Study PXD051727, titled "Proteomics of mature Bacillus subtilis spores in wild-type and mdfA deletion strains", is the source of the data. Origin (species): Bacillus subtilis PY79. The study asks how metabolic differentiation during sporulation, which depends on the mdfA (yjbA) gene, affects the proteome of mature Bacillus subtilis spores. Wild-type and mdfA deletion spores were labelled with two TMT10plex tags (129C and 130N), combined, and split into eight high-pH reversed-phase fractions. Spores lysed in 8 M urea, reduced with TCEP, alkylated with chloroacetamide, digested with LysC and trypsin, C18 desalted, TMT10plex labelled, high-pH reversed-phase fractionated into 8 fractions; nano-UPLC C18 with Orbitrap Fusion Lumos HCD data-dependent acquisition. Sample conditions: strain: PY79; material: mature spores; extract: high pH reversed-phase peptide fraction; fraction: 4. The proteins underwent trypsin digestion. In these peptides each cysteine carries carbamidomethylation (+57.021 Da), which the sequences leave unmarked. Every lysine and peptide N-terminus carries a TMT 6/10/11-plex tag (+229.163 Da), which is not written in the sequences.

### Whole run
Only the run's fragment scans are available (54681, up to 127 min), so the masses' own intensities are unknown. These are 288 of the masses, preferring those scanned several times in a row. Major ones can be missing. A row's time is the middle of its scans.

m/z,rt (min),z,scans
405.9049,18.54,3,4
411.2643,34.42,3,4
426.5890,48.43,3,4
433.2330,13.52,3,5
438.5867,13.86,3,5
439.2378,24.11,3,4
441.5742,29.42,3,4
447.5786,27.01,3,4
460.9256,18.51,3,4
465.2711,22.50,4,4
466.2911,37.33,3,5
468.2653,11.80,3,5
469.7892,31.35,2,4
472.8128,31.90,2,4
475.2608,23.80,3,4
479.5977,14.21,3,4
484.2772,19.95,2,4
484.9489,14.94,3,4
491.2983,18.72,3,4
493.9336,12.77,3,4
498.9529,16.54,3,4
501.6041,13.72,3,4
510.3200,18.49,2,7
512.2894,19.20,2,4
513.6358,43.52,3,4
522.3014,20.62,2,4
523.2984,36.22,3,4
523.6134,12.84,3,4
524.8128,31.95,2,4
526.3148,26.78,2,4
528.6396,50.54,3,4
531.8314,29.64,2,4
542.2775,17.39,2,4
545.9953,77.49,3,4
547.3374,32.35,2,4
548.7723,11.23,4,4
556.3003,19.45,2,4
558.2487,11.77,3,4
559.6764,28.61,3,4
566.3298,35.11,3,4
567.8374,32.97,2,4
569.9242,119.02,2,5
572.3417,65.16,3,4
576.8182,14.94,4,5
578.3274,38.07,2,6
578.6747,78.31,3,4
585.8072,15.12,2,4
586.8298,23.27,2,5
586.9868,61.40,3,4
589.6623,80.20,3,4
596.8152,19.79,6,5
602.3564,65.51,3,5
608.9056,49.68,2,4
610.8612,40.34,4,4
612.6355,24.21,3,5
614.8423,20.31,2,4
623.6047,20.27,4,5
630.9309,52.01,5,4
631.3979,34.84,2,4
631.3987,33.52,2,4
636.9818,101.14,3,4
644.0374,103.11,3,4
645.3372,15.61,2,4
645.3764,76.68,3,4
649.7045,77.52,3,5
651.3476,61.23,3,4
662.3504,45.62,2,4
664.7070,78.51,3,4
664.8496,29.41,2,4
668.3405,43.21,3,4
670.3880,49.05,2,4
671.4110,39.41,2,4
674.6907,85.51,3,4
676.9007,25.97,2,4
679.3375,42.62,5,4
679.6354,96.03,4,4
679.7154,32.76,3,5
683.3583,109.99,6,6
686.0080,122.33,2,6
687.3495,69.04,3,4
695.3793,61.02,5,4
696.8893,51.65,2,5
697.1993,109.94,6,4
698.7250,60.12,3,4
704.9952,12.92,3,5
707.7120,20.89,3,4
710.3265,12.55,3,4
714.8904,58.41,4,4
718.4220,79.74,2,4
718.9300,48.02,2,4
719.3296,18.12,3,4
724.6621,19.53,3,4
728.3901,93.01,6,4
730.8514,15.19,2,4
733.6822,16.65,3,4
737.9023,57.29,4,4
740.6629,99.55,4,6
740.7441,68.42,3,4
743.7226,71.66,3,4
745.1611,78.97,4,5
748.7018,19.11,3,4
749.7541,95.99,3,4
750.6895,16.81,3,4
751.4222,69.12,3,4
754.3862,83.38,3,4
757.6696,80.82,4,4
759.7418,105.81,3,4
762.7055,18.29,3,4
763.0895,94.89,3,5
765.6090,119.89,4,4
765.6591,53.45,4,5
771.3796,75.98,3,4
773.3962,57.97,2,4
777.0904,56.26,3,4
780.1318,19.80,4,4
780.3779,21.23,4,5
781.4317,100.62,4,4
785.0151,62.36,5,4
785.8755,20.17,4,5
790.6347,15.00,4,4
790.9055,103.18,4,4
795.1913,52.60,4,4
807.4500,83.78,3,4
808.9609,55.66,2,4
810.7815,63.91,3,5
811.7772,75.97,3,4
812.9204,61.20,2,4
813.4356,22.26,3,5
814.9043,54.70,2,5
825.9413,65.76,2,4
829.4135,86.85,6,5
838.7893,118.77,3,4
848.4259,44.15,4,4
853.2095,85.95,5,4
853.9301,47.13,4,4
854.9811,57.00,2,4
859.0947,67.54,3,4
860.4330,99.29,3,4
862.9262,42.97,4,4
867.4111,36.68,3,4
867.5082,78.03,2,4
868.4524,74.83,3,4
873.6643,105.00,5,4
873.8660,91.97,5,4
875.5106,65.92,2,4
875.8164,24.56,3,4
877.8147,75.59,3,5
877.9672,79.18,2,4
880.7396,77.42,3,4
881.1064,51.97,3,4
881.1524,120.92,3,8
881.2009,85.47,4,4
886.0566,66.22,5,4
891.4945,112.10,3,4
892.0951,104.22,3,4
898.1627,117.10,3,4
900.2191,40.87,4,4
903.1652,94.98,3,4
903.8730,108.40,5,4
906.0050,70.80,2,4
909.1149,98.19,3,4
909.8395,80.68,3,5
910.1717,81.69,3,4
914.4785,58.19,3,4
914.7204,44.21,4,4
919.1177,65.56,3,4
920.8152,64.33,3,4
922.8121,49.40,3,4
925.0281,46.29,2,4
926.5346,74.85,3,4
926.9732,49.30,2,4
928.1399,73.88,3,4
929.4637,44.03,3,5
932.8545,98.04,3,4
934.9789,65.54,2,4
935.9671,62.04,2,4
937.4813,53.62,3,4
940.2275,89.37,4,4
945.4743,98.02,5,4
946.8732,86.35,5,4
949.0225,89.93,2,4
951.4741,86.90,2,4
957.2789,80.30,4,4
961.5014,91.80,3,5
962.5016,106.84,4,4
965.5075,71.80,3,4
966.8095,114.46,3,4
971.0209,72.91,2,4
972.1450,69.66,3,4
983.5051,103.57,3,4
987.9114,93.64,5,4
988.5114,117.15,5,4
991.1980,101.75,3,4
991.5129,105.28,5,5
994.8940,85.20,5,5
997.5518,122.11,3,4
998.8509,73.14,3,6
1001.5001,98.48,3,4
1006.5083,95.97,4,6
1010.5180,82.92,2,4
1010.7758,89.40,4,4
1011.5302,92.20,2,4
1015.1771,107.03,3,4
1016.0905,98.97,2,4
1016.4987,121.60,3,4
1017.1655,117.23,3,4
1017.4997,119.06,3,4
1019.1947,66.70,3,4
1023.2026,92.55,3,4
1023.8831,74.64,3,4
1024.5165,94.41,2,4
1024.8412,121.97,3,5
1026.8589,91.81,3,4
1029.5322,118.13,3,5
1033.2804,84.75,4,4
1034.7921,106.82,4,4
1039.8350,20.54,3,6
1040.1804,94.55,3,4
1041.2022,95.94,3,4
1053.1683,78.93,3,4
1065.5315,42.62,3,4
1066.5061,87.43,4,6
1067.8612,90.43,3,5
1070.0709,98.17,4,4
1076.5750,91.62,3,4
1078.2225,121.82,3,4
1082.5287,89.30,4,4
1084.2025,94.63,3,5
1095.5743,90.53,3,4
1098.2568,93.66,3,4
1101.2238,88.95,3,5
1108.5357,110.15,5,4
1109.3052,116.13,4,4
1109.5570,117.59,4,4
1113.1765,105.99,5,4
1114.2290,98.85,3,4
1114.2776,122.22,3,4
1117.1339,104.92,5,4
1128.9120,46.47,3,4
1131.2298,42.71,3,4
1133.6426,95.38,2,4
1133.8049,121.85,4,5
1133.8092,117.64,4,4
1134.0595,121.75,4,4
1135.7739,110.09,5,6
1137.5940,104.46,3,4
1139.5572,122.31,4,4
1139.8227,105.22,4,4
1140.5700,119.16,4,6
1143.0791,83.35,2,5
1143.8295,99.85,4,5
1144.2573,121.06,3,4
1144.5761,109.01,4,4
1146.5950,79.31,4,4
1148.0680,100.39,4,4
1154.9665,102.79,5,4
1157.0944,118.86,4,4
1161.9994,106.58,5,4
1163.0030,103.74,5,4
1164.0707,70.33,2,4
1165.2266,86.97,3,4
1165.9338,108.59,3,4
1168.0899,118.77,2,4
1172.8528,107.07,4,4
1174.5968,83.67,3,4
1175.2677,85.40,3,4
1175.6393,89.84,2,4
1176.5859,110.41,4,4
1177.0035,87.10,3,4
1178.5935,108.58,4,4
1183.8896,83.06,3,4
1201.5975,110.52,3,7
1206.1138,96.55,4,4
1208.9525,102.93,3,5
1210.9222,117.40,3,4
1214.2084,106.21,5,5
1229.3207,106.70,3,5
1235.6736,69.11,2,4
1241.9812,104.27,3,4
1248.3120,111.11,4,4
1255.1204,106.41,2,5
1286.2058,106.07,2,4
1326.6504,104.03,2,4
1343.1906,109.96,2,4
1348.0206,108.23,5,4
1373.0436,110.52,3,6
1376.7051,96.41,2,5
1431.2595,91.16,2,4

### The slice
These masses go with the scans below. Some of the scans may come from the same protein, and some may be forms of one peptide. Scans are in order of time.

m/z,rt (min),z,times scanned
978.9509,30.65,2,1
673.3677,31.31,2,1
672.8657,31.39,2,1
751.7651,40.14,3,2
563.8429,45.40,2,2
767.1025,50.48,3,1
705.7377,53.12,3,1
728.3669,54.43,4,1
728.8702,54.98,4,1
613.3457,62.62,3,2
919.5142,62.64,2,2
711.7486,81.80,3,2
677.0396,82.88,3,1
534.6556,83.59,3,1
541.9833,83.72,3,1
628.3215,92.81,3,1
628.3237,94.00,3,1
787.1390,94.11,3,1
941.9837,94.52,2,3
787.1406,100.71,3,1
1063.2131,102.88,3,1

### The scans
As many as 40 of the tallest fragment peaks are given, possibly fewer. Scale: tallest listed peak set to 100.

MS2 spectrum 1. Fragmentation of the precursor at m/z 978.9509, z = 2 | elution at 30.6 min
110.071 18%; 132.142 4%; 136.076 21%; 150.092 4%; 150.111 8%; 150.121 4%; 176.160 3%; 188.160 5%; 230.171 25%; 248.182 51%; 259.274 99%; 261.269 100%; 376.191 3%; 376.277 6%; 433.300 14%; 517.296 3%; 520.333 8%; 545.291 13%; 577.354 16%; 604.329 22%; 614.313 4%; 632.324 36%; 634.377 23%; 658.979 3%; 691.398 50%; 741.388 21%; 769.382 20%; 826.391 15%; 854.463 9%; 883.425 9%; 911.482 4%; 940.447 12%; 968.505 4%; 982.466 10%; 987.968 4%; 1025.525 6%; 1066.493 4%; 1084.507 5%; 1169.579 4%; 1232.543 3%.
Candidate peptides: not identified

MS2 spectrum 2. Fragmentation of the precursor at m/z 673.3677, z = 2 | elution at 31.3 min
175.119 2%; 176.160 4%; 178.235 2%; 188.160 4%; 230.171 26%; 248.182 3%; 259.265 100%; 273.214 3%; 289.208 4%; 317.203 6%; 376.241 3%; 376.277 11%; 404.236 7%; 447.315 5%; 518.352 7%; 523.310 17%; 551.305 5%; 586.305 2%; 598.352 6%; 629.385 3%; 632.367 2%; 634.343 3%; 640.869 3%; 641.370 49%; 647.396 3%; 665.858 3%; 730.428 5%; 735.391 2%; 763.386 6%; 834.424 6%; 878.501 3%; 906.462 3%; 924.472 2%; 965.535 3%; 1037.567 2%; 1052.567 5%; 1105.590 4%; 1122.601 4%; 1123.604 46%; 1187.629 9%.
Candidate peptides:
1. SSFM[Oxidation]EAAK with an M+1 precursor (confident)
Ion assignments: 376.277 y1 +K | 447.315 y2 +A | 518.352 y3 +A | 647.396 y4 +E | 317.203 b1 +S | 404.236 b2 +S | 551.305 b3 +F | 629.385 y4-H2O | 730.428 y5-CH4SO | 924.472 y6-NH3 | 634.343 b4-CH4SO | 763.386 b5-CH4SO | 834.424 b6-CH4SO | 289.208 a1 | 376.241 a2 | 523.310 a3 | 640.869 precursor-CH4SO++ | 230.171 tag ion | 641.370 precursor-CH4SO++ 13C

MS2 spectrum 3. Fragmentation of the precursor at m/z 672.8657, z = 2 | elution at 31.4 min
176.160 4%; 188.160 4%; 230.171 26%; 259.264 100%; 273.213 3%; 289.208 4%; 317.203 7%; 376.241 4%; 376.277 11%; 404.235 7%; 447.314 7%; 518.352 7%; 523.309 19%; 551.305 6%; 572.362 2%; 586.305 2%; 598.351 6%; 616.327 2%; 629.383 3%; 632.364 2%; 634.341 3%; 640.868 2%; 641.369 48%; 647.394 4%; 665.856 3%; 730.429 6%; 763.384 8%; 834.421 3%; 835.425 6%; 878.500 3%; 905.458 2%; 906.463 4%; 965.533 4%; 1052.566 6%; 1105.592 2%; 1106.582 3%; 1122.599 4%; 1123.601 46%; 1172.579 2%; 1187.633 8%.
Candidate peptides:
1. SSFM[Oxidation]EAAK (confident)
Ion assignments: 376.277 y1 +K | 447.314 y2 +A | 518.352 y3 +A | 647.394 y4 +E | 317.203 b1 +S | 404.235 b2 +S | 551.305 b3 +F | 629.383 y4-H2O | 730.429 y5-CH4SO | 634.341 b4-CH4SO | 763.384 b5-CH4SO | 834.421 b6-CH4SO | 905.458 b7-CH4SO | 289.208 a1 | 376.241 a2 | 523.309 a3 | 640.868 precursor-CH4SO++ | 230.171 tag ion

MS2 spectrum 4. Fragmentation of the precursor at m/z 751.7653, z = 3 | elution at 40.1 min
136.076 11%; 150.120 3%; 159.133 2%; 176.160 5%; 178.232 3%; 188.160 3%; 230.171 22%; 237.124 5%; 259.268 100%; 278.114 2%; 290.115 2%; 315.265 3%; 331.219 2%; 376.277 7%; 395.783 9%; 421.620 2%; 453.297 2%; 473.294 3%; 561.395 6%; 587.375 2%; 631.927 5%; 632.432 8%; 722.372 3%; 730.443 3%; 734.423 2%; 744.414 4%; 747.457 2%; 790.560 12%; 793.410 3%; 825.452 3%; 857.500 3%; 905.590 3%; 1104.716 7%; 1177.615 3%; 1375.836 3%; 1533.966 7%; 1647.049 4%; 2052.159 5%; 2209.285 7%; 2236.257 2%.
Candidate peptides: no peptide assigned

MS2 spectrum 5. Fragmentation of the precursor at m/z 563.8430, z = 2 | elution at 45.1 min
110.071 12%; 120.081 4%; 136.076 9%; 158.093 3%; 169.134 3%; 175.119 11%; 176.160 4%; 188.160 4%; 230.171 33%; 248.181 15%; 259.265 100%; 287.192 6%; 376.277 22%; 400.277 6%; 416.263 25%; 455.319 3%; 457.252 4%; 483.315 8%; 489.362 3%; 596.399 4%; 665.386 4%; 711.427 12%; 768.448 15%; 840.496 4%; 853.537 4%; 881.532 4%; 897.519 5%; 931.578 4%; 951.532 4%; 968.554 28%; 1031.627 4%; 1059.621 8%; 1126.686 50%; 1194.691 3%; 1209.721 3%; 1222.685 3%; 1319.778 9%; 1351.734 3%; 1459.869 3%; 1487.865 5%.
Candidate peptides:
1. GPVIN[Deamidated]GLAR (confident)
Ion assignments: 175.119 y1 +R | 416.263 y4 +GLA | 840.496 y8 | 287.192 b1 +G | 483.315 b3 +PV | 596.399 b4 +I | 711.427 b5 +N[Deamidated] | 768.448 b6 +G | 881.532 b7 +L | 158.093 y1-NH3 | 455.319 a3 | 853.537 a7 | 1126.686 precursor | 230.171 tag ion

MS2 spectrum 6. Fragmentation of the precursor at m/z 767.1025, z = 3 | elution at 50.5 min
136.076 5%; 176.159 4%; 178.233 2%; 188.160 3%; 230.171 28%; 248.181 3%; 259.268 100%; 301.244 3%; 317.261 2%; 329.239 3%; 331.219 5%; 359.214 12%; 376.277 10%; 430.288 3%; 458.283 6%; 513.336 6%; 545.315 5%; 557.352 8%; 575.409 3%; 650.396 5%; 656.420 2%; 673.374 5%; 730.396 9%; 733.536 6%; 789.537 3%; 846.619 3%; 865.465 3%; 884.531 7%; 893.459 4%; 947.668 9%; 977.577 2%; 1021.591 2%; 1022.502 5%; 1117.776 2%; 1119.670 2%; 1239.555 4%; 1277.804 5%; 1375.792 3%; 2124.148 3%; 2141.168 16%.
Candidate peptides:
1. EVSQGYECGITIKK (confident)
Ion assignments: 376.277 y1 +K | 733.536 y2 +K | 846.619 y3 +I | 947.668 y4 +T | 1117.776 y6 +GI | 1277.804 y7 +C | 359.214 b1 +E | 458.283 b2 +V | 545.315 b3 +S | 673.374 b4 +Q | 730.396 b5 +G | 893.459 b6 +Y | 1022.502 b7 +E | 1239.555 b9 +CG | 331.219 a1 | 430.288 a2 | 865.465 a6 | 136.076 imm Y | 230.171 tag ion
Another precursor seems to contribute: VLDVLDHHK, 2+, precursor 767.46. Ions: 513.336 y2 | 557.352 b3 | 650.396 y3 | 656.420 b4 | 884.531 b6 | 977.577 y6 | 1021.591 b7

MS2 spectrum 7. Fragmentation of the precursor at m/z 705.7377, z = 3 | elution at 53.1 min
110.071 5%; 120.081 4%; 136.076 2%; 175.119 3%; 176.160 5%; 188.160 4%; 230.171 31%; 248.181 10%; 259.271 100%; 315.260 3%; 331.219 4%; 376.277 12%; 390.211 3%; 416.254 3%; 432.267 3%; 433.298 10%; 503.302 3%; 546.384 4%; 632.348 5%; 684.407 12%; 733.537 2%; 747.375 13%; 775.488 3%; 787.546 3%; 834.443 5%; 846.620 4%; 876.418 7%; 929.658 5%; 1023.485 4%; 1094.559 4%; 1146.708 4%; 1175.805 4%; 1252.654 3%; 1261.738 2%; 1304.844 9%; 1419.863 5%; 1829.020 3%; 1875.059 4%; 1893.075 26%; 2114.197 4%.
Candidate peptides:
1. TTAEN[Deamidated]EFVM[Oxidation]LKK (confident)
Ion assignments: 376.277 y1 +K | 733.537 y2 +K | 846.620 y3 +L | 331.219 b1 +T | 432.267 b2 +T | 503.302 b3 +A | 632.348 b4 +E | 747.375 b5 +N[Deamidated] | 876.418 b6 +E | 1023.485 b7 +F | 929.658 y4-CH4SO | 1304.844 y7-CH4SO | 1419.863 y8-CH4SO | 684.407 precursor-CH4SO+++ | 120.081 imm F | 230.171 tag ion

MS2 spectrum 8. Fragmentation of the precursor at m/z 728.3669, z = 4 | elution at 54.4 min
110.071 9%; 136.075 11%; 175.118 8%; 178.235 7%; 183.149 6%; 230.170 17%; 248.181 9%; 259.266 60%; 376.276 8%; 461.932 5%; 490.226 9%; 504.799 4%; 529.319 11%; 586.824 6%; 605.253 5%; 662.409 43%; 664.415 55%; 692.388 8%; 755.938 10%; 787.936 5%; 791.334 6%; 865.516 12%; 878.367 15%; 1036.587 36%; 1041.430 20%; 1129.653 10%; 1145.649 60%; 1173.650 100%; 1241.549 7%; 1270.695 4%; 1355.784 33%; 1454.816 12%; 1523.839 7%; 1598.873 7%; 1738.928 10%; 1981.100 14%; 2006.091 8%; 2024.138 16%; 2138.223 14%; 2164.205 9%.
Candidate peptides:
1. KYN[Deamidated]GGGHPLASGASIYSWDEADR (confident)
Ion assignments: 175.118 y1 +R | 490.226 y4 +EAD | 605.253 y5 +D | 791.334 y6 +W | 878.367 y7 +S | 1041.430 y8 +Y | 1241.549 y10 +SI | 865.516 b3 +KYN[Deamidated] | 1036.587 b6 +GGG | 1173.650 b7 +H | 1270.695 b8 +P | 692.388 b9++ +L | 461.932 b9+++ | 1454.816 b10 +A | 1598.873 b12 +SG | 1523.839 b11-H2O | 1738.928 b14-H2O | 1145.649 a7 | 110.071 imm H | 136.075 imm Y | 230.170 tag ion

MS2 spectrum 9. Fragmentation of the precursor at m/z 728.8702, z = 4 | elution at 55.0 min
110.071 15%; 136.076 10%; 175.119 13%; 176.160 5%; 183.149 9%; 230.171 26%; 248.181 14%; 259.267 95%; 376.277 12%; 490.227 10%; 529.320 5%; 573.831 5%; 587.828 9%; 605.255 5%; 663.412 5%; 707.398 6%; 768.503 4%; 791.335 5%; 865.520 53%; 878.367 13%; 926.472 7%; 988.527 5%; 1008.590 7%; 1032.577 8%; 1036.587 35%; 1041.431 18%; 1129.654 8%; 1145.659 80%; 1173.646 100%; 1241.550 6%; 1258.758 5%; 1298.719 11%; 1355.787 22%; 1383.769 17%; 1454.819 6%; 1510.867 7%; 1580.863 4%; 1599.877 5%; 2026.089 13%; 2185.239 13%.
Candidate peptides:
1. KYN[Deamidated]GGGHPLASGASIYSWDEADR with an M+2 precursor (fairly confident)
Ion assignments: 175.119 y1 +R | 490.227 y4 +EAD | 605.255 y5 +D | 791.335 y6 +W | 878.367 y7 +S | 1041.431 y8 +Y | 1241.550 y10 +SI | 865.520 b3 +KYN[Deamidated] | 1036.587 b6 +GGG | 1173.646 b7 +H | 1454.819 b10 +PLA | 1580.863 b12-H2O | 1008.590 a6 | 110.071 imm H | 136.076 imm Y | 230.171 tag ion

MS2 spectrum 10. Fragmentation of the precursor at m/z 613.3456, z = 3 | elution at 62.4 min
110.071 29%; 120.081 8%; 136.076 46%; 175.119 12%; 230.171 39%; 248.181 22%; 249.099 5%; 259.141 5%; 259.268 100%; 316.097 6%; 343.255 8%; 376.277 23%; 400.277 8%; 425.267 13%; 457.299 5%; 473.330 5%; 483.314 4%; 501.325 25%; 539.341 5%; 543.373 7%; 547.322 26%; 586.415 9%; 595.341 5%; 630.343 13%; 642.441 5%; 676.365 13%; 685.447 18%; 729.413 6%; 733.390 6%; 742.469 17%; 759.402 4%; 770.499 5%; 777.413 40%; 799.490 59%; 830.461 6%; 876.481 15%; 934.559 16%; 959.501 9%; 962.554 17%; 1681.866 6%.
Candidate peptides:
1. IGTIAGGYVTEGTITR (confident)
Ion assignments: 175.119 y1 +R | 547.322 y5 | 676.365 y6 +E | 777.413 y7 +T | 876.481 y8 +V | 343.255 b1 +I | 400.277 b2 +G | 501.325 b3 +T | 685.447 b5 +IA | 742.469 b6 +G | 799.490 b7 +G | 962.554 b8 +Y | 259.141 y2-NH3 | 759.402 y7-H2O | 483.314 b3-H2O | 473.330 a3 | 934.559 a8 | 136.076 imm Y | 230.171 tag ion

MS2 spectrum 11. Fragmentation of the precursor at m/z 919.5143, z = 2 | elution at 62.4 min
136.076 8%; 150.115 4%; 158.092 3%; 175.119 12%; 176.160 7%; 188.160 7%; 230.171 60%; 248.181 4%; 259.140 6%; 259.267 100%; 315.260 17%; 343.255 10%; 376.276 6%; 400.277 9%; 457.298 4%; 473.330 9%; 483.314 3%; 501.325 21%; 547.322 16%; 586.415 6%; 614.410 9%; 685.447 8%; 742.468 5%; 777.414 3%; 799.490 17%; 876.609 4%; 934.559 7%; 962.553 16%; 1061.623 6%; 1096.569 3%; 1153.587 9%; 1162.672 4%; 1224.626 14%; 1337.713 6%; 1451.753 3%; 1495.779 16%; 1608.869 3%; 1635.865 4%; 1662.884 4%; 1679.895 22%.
The same neutral mass as scan 10, at another charge and at about the same time. Shared peaks include that scan's b3, b5, b6, b7, b8, y1, y5 and y7.
Candidate peptides:
1. IGTIAGGYVTEGTITR (confident)
Ion assignments: 175.119 y1 +R | 547.322 y5 | 777.414 y7 +TE | 1096.569 y10 +GYV | 1153.587 y11 +G | 1224.626 y12 +A | 1337.713 y13 +I | 1495.779 y15 +GT | 343.255 b1 +I | 400.277 b2 +G | 501.325 b3 +T | 614.410 b4 +I | 685.447 b5 +A | 742.468 b6 +G | 799.490 b7 +G | 962.553 b8 +Y | 1061.623 b9 +V | 1162.672 b10 +T | 158.092 y1-NH3 | 259.140 y2-NH3 | 483.314 b3-H2O | 315.260 a1 | 473.330 a3 | 586.415 a4 | 934.559 a8 | 136.076 imm Y | 230.171 tag ion

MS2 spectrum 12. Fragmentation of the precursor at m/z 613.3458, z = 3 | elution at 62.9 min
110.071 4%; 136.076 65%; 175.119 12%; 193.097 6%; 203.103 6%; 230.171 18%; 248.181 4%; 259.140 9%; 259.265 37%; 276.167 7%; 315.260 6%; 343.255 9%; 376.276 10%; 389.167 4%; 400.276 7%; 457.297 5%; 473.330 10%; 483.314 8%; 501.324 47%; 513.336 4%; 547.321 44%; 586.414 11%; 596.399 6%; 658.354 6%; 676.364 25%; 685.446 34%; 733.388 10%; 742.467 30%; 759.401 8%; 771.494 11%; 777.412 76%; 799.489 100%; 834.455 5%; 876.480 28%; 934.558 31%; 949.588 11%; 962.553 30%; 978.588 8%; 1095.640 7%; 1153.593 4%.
The same precursor as scan 10. Shared peaks include scan 10's b6, b7, b8, y1, y5, y6, y7 and y8.
Candidate peptides:
1. IGTIAGGYVTEGTITR (confident)
Ion assignments: 175.119 y1 +R | 276.167 y2 +T | 547.321 y5 +GTI | 676.364 y6 +E | 777.412 y7 +T | 876.480 y8 +V | 1153.593 y11 +GGY | 343.255 b1 +I | 400.276 b2 +G | 501.324 b3 +T | 685.446 b5 +IA | 742.467 b6 +G | 799.489 b7 +G | 962.553 b8 +Y | 259.140 y2-NH3 | 658.354 y6-H2O | 759.401 y7-H2O | 483.314 b3-H2O | 596.399 b4-H2O | 315.260 a1 | 473.330 a3 | 771.494 a7 | 934.558 a8 | 389.167 TEGT internal | 136.076 imm Y | 230.171 tag ion

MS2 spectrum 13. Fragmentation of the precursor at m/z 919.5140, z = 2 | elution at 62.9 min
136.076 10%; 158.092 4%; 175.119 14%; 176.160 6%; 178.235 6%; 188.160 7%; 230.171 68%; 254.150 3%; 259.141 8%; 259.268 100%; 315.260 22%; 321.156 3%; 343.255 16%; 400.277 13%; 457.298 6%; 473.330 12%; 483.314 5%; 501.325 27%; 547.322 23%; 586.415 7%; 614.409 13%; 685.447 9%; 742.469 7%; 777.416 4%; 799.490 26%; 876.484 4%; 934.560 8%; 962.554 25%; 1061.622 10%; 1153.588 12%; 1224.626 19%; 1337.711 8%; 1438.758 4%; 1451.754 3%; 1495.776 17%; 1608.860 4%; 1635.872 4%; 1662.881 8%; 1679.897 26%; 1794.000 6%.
Same precursor as scan 11. Shared peaks include scan 11's b9, y1, y5, y7, y11, y12, y13 and y15.
Candidate peptides:
1. IGTIAGGYVTEGTITR (confident)
Ion assignments: 175.119 y1 +R | 547.322 y5 | 777.416 y7 +TE | 876.484 y8 +V | 1153.588 y11 +GGY | 1224.626 y12 +A | 1337.711 y13 +I | 1438.758 y14 +T | 1495.776 y15 +G | 343.255 b1 +I | 400.277 b2 +G | 501.325 b3 +T | 614.409 b4 +I | 685.447 b5 +A | 742.469 b6 +G | 799.490 b7 +G | 962.554 b8 +Y | 1061.622 b9 +V | 158.092 y1-NH3 | 259.141 y2-NH3 | 483.314 b3-H2O | 315.260 a1 | 473.330 a3 | 586.415 a4 | 934.560 a8 | 136.076 imm Y | 230.171 tag ion

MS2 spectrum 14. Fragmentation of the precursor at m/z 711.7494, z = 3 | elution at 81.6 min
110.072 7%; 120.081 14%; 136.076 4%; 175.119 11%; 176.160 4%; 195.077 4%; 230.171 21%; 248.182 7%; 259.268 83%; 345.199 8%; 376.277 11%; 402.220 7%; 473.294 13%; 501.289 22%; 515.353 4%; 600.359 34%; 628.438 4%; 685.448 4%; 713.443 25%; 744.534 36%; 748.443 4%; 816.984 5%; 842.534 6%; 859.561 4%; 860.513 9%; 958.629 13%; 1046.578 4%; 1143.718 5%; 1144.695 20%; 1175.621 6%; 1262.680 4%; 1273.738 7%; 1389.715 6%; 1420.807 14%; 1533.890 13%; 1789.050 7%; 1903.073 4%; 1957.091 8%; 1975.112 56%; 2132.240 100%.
Candidate peptides:
1. DGVVIFEGEVDVLKR (confident)
Ion assignments: 175.119 y1 +R | 744.534 y4 +VLK | 859.561 y5 +D | 958.629 y6 +V | 1144.695 y8 +GE | 1273.738 y9 +E | 1420.807 y10 +F | 1533.890 y11 +I | 816.984 y12++ +V | 1789.050 y14 +GV | 345.199 b1 +D | 402.220 b2 +G | 501.289 b3 +V | 600.359 b4 +V | 713.443 b5 +I | 860.513 b6 +F | 1046.578 b8 +EG | 1175.621 b9 +E | 1389.715 b11 +VD | 515.353 y2-NH3 | 628.438 y3-NH3 | 842.534 y5-NH3 | 473.294 a3 | 685.448 a5 | 120.081 imm F | 230.171 tag ion

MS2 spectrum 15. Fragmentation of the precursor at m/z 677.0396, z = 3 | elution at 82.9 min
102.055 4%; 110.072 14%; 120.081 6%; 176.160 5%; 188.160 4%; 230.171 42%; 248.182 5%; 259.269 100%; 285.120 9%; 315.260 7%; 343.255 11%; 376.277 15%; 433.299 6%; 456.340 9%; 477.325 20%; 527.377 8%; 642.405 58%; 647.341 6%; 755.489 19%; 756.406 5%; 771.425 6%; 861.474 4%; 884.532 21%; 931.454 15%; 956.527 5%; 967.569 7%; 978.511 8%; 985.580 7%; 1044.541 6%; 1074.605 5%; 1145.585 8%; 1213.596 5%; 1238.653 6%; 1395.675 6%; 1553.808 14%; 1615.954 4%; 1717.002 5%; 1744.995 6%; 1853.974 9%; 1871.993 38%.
Candidate peptides:
1. ILADLETLCKEHE (confident)
Ion assignments: 285.120 y2 +HE | 771.425 y4 +KE | 931.454 y5 +C | 1044.541 y6 +L | 1145.585 y7 +T | 343.255 b1 +I | 456.340 b2 +L | 527.377 b3 +A | 642.405 b4 +D | 755.489 b5 +L | 884.532 b6 +E | 985.580 b7 +T | 1615.954 b10 +LCK | 1744.995 b11 +E | 967.569 b7-H2O | 315.260 a1 | 1717.002 a11 | 647.341 CKE internal | 102.055 imm E | 110.072 imm H | 230.171 tag ion

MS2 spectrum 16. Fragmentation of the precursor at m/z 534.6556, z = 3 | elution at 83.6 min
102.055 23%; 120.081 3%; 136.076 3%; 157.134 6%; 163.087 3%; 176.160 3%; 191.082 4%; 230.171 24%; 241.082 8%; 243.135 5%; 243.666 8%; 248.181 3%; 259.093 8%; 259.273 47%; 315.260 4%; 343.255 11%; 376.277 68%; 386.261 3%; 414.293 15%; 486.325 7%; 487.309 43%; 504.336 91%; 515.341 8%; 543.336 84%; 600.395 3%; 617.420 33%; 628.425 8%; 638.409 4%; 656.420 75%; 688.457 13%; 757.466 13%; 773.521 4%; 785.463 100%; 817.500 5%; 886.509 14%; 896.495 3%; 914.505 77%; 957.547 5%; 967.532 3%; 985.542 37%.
Candidate peptides:
1. LAELEEALQK (confident)
Ion assignments: 376.277 y1 +K | 504.336 y2 +Q | 617.420 y3 +L | 688.457 y4 +A | 817.500 y5 +E | 343.255 b1 +L | 414.293 b2 +A | 543.336 b3 +E | 656.420 b4 +L | 785.463 b5 +E | 914.505 b6 +E | 985.542 b7 +A | 486.325 y2-H2O | 487.309 y2-NH3 | 600.395 y3-NH3 | 638.409 b4-H2O | 896.495 b6-H2O | 967.532 b7-H2O | 315.260 a1 | 515.341 a3 | 628.425 a4 | 757.466 a5 | 886.509 a6 | 957.547 a7 | 241.082 EE-H2O internal | 243.135 EL internal | 259.093 EE internal | 102.055 imm E | 230.171 tag ion

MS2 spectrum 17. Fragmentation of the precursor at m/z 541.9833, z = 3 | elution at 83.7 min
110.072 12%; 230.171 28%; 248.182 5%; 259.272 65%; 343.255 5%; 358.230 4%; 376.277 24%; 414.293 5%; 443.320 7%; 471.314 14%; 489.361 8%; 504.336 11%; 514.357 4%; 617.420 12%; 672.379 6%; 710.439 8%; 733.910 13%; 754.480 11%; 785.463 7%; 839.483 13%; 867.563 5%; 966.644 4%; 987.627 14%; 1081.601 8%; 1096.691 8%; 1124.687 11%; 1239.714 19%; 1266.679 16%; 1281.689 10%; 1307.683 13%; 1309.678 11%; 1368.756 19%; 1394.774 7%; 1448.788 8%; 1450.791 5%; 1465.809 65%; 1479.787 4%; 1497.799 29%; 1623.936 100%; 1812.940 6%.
Relative to scan 16, this peptide measures about 21.98 Da heavier. Shared peaks include scan 16's b1, b2, b5, y1, y2 and y3. Shifted by that mass: scan 16's y5 to 839.483.
Candidate peptides:
1. LAELEEALQK with a sodium ion in place of a proton (+21.982 Da) (unlocalised) (fairly confident)
Ion assignments: 376.277 y1 +K | 504.336 y2 +Q | 617.420 y3 +L | 839.483 y5 +E[Cation:Na]A | 1081.601 y7 +LE | 1281.689 y9 +AE | 343.255 b1 +L | 414.293 b2 +A | 785.463 b5 +ELE | 1623.936 precursor | 230.171 tag ion

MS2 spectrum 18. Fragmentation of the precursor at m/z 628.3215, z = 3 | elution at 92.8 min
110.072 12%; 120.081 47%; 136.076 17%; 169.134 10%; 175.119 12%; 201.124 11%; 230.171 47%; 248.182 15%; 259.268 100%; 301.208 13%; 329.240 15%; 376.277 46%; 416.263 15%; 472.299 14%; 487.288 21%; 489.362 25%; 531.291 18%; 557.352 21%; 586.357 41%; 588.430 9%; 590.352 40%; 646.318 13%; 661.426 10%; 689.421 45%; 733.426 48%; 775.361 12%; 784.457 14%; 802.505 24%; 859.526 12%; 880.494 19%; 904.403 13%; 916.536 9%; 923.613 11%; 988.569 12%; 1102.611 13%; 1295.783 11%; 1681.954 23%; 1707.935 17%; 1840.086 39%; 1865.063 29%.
Candidate peptides:
1. AWVFFVEEDDQIR (confident)
Ion assignments: 175.119 y1 +R | 416.263 y3 +QI | 531.291 y4 +D | 646.318 y5 +D | 775.361 y6 +E | 904.403 y7 +E | 301.208 b1 +A | 487.288 b2 +W | 586.357 b3 +V | 733.426 b4 +F | 880.494 b5 +F | 120.081 imm F | 230.171 tag ion

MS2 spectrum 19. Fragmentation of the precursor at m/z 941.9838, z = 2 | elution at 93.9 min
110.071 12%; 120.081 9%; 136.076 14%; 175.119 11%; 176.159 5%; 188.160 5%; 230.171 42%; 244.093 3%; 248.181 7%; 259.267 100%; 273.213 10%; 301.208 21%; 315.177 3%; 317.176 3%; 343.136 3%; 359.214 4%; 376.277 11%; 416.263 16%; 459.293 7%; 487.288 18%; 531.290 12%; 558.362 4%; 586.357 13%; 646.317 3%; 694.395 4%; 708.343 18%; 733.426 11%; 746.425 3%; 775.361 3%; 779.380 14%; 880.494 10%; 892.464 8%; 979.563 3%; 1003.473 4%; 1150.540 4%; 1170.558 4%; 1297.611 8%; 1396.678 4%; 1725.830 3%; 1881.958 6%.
Same neutral mass as scan 18, at another charge. The peaks in common include scan 18's b3, b4, b5, y1, y3, y4, y5 and y6.
Candidate peptides:
1. AWVFFVEEDDQIR (confident)
Ion assignments: 175.119 y1 +R | 416.263 y3 +QI | 531.290 y4 +D | 646.317 y5 +D | 775.361 y6 +E | 1003.473 y8 +VE | 1150.540 y9 +F | 1297.611 y10 +F | 1396.678 y11 +V | 301.208 b1 +A | 487.288 b2 +W | 586.357 b3 +V | 733.426 b4 +F | 880.494 b5 +F | 979.563 b6 +V | 273.213 a1 | 459.293 a2 | 558.362 a3 | 120.081 imm F | 230.171 tag ion
Another precursor seems to contribute: EYADALYDSLGHSVLICDRDVYIAVSGSSK, 4+, precursor 941.23. Ions: 376.277 y1 | 694.395 y5 | 708.343 b4 | 779.380 b5 | 892.464 b6 | 1170.558 b8

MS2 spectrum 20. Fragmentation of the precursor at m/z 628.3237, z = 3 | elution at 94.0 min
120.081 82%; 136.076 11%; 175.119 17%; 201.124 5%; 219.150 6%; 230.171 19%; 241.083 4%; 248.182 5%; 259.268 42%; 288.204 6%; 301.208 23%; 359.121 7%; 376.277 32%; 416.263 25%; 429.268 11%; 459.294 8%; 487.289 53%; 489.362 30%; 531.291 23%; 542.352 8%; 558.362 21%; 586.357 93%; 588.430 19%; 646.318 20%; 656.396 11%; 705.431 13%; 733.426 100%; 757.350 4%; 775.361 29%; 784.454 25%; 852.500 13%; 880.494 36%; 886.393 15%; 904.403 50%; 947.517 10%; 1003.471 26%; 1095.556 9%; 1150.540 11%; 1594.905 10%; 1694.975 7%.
The same neutral mass as scan 19, at another charge and at about the same time. The peaks in common include scan 19's b5, y1, y3, y4, y5, y6, y8 and y9.
Candidate peptides:
1. AWVFFVEEDDQIR (confident)
Ion assignments: 175.119 y1 +R | 288.204 y2 +I | 416.263 y3 +Q | 531.291 y4 +D | 646.318 y5 +D | 775.361 y6 +E | 904.403 y7 +E | 1003.471 y8 +V | 1150.540 y9 +F | 301.208 b1 +A | 487.289 b2 +W | 586.357 b3 +V | 733.426 b4 +F | 880.494 b5 +F | 757.350 y6-H2O | 886.393 y7-H2O | 459.294 a2 | 558.362 a3 | 705.431 a4 | 852.500 a5 | 359.121 DDQ internal | 120.081 imm F | 230.171 tag ion
Another precursor seems to contribute: AQLNQYM[Oxidation]QLIENDIVLK, 4+, precursor 627.60. Ions: 376.277 y1 | 429.268 b2 | 489.362 y2 | 542.352 b3 | 588.430 y3 | 656.396 b4 | 784.454 b5 | 947.517 b6

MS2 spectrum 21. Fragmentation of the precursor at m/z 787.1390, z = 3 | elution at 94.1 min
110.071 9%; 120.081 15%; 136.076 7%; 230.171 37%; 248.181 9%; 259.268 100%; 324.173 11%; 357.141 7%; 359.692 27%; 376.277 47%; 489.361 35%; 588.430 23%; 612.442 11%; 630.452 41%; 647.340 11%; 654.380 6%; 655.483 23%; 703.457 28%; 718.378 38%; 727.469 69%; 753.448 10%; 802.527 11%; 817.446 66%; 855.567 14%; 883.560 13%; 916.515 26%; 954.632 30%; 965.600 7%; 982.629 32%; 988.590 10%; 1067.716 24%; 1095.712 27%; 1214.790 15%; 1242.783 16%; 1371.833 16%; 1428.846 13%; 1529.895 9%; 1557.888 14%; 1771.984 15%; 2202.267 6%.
Candidate peptides:
1. LIRDGVVIFEGEVDVLK (confident)
Ion assignments: 376.277 y1 +K | 489.361 y2 +L | 588.430 y3 +V | 703.457 y4 +D | 802.527 y5 +V | 988.590 y7 +GE | 612.442 b3 +LIR | 727.469 b4 +D | 883.560 b6 +GV | 982.629 b7 +V | 1095.712 b8 +I | 1242.783 b9 +F | 1371.833 b10 +E | 1428.846 b11 +G | 1557.888 b12 +E | 1771.984 b14 +VD | 965.600 b7-NH3 | 855.567 a6 | 954.632 a7 | 1067.716 a8 | 1214.790 a9 | 1529.895 a12 | 120.081 imm F | 230.171 tag ion

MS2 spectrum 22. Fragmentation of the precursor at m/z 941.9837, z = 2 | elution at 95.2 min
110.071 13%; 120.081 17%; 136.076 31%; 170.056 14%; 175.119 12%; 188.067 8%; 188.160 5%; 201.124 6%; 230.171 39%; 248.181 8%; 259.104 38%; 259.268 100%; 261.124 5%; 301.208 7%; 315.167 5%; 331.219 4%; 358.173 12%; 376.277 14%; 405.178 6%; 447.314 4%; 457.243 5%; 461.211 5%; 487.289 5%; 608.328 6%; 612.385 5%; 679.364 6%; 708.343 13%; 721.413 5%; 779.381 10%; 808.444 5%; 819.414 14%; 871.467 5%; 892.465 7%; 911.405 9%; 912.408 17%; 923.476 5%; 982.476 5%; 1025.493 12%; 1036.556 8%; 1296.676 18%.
The same precursor as scan 19. The peaks in common include that scan's b1, b2 and y1.
Candidate peptides:
1. AWVFFVEEDDQIR (fairly confident)
Ion assignments: 175.119 y1 +R | 301.208 b1 +A | 487.289 b2 +W | 120.081 imm F | 230.171 tag ion

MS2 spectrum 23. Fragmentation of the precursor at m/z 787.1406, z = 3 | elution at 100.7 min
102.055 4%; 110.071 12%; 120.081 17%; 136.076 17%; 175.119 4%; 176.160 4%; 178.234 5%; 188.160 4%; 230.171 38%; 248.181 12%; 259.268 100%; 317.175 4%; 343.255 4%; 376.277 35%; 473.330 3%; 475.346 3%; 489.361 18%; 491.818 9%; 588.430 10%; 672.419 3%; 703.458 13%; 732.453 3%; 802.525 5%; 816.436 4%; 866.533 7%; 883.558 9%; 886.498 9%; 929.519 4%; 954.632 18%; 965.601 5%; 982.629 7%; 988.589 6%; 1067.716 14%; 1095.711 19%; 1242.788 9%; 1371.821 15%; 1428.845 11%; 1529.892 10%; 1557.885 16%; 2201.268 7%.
The same precursor as scan 21, but 7 min later. Shared peaks include scan 21's b11, b12, y1, y2, y3, y4, y5 and y7.
Candidate peptides:
1. LIRDGVVIFEGEVDVLK (confident)
Ion assignments: 376.277 y1 +K | 489.361 y2 +L | 588.430 y3 +V | 703.458 y4 +D | 802.525 y5 +V | 988.589 y7 +GE | 343.255 b1 +L | 883.558 b6 | 982.629 b7 +V | 491.818 b7++ | 1095.711 b8 +I | 1242.788 b9 +F | 1371.821 b10 +E | 1428.845 b11 +G | 1557.885 b12 +E | 886.498 b14++ +VD | 866.533 b6-NH3 | 965.601 b7-NH3 | 954.632 a7 | 1067.716 a8 | 1529.892 a12 | 102.055 imm E | 120.081 imm F | 230.171 tag ion

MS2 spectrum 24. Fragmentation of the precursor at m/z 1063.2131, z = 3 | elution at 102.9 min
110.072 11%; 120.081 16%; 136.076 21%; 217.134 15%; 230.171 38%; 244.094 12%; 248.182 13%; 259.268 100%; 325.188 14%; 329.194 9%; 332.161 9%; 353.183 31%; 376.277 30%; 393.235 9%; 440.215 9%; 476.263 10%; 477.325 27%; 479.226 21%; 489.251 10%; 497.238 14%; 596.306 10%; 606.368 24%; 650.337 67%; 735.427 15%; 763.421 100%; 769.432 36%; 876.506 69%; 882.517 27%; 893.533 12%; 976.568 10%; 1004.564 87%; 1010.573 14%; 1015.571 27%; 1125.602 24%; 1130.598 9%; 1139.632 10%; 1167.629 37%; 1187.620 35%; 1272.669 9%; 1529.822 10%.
Candidate peptides:
1. YAGELIQYPFSSSELFN[Deamidated]QLYETK with an M+1 precursor (fairly confident)
Ion assignments: 376.277 y1 +K | 477.325 y2 +T | 606.368 y3 +E | 769.432 y4 +Y | 882.517 y5 +L | 1010.573 y6 +Q | 1125.602 y7 +N[Deamidated] | 1272.669 y8 +F | 393.235 b1 +Y | 650.337 b4 +AGE | 763.421 b5 +L | 876.506 b6 +I | 1004.564 b7 +Q | 1167.629 b8 +Y | 735.427 a5 | 976.568 a7 | 1139.632 a8 | 244.094 N[Deamidated]Q internal | 332.161 PFS internal | 120.081 imm F | 136.076 imm Y | 230.171 tag ion

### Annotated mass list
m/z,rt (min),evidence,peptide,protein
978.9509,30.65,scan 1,unknown,-
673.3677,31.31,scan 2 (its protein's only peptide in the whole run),SSFM[Oxidation]EAAK with an M+1 precursor,trpP (rests on one peptide)
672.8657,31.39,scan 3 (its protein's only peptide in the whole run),SSFM[Oxidation]EAAK,trpP (rests on one peptide)
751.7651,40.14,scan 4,unknown,-
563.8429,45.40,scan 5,GPVIN[Deamidated]GLAR,nrnA
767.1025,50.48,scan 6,EVSQGYECGITIKK,infB
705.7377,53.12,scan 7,TTAEN[Deamidated]EFVM[Oxidation]LKK,"KRT5 of Homo sapiens (or a close relative), a contaminant"
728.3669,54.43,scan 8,KYN[Deamidated]GGGHPLASGASIYSWDEADR,nrnA
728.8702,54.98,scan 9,KYN[Deamidated]GGGHPLASGASIYSWDEADR with an M+2 precursor,nrnA
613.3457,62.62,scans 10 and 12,IGTIAGGYVTEGTITR,infB
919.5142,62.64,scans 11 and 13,IGTIAGGYVTEGTITR,infB
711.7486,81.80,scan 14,DGVVIFEGEVDVLKR,infB
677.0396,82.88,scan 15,ILADLETLCKEHE,nrnA
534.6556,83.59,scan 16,LAELEEALQK,"KRT5 of Homo sapiens (or a close relative), a contaminant"
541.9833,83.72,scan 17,"LAELEEALQK and a sodium ion in place of a proton (+21.982 Da), position not fixed by the fragments","KRT5 of Homo sapiens (or a close relative), a contaminant"
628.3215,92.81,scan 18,AWVFFVEEDDQIR,nrnA
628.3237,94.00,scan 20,AWVFFVEEDDQIR,nrnA
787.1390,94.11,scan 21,LIRDGVVIFEGEVDVLK,infB
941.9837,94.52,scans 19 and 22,AWVFFVEEDDQIR,nrnA
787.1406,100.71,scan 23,LIRDGVVIFEGEVDVLK,infB
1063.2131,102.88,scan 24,YAGELIQYPFSSSELFN[Deamidated]QLYETK with an M+1 precursor,nrnA

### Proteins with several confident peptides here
- Scans 5, 8, 9, 15, 18, 19, 20, 22 and 24: 5 peptides of Bifunctional oligoribonuclease and PAP phosphatase NrnA (nrnA, O34600). These scans cover residues 172-194, 250-262 and 269-313 of its 313 residues.
- Scans 6, 10, 11, 12, 13, 14, 21 and 23: 4 peptides of Translation initiation factor IF-2 (infB, P17889). These scans cover residues 637-652, 658-675 and 682-695 of its 716 residues.
- Scans 7, 16 and 17: 2 peptides of Keratin, type II cytoskeletal 5 (KRT5, P13647, Homo sapiens), a common contaminant. These scans cover residues 266-277 and 432-441 of its 590 residues.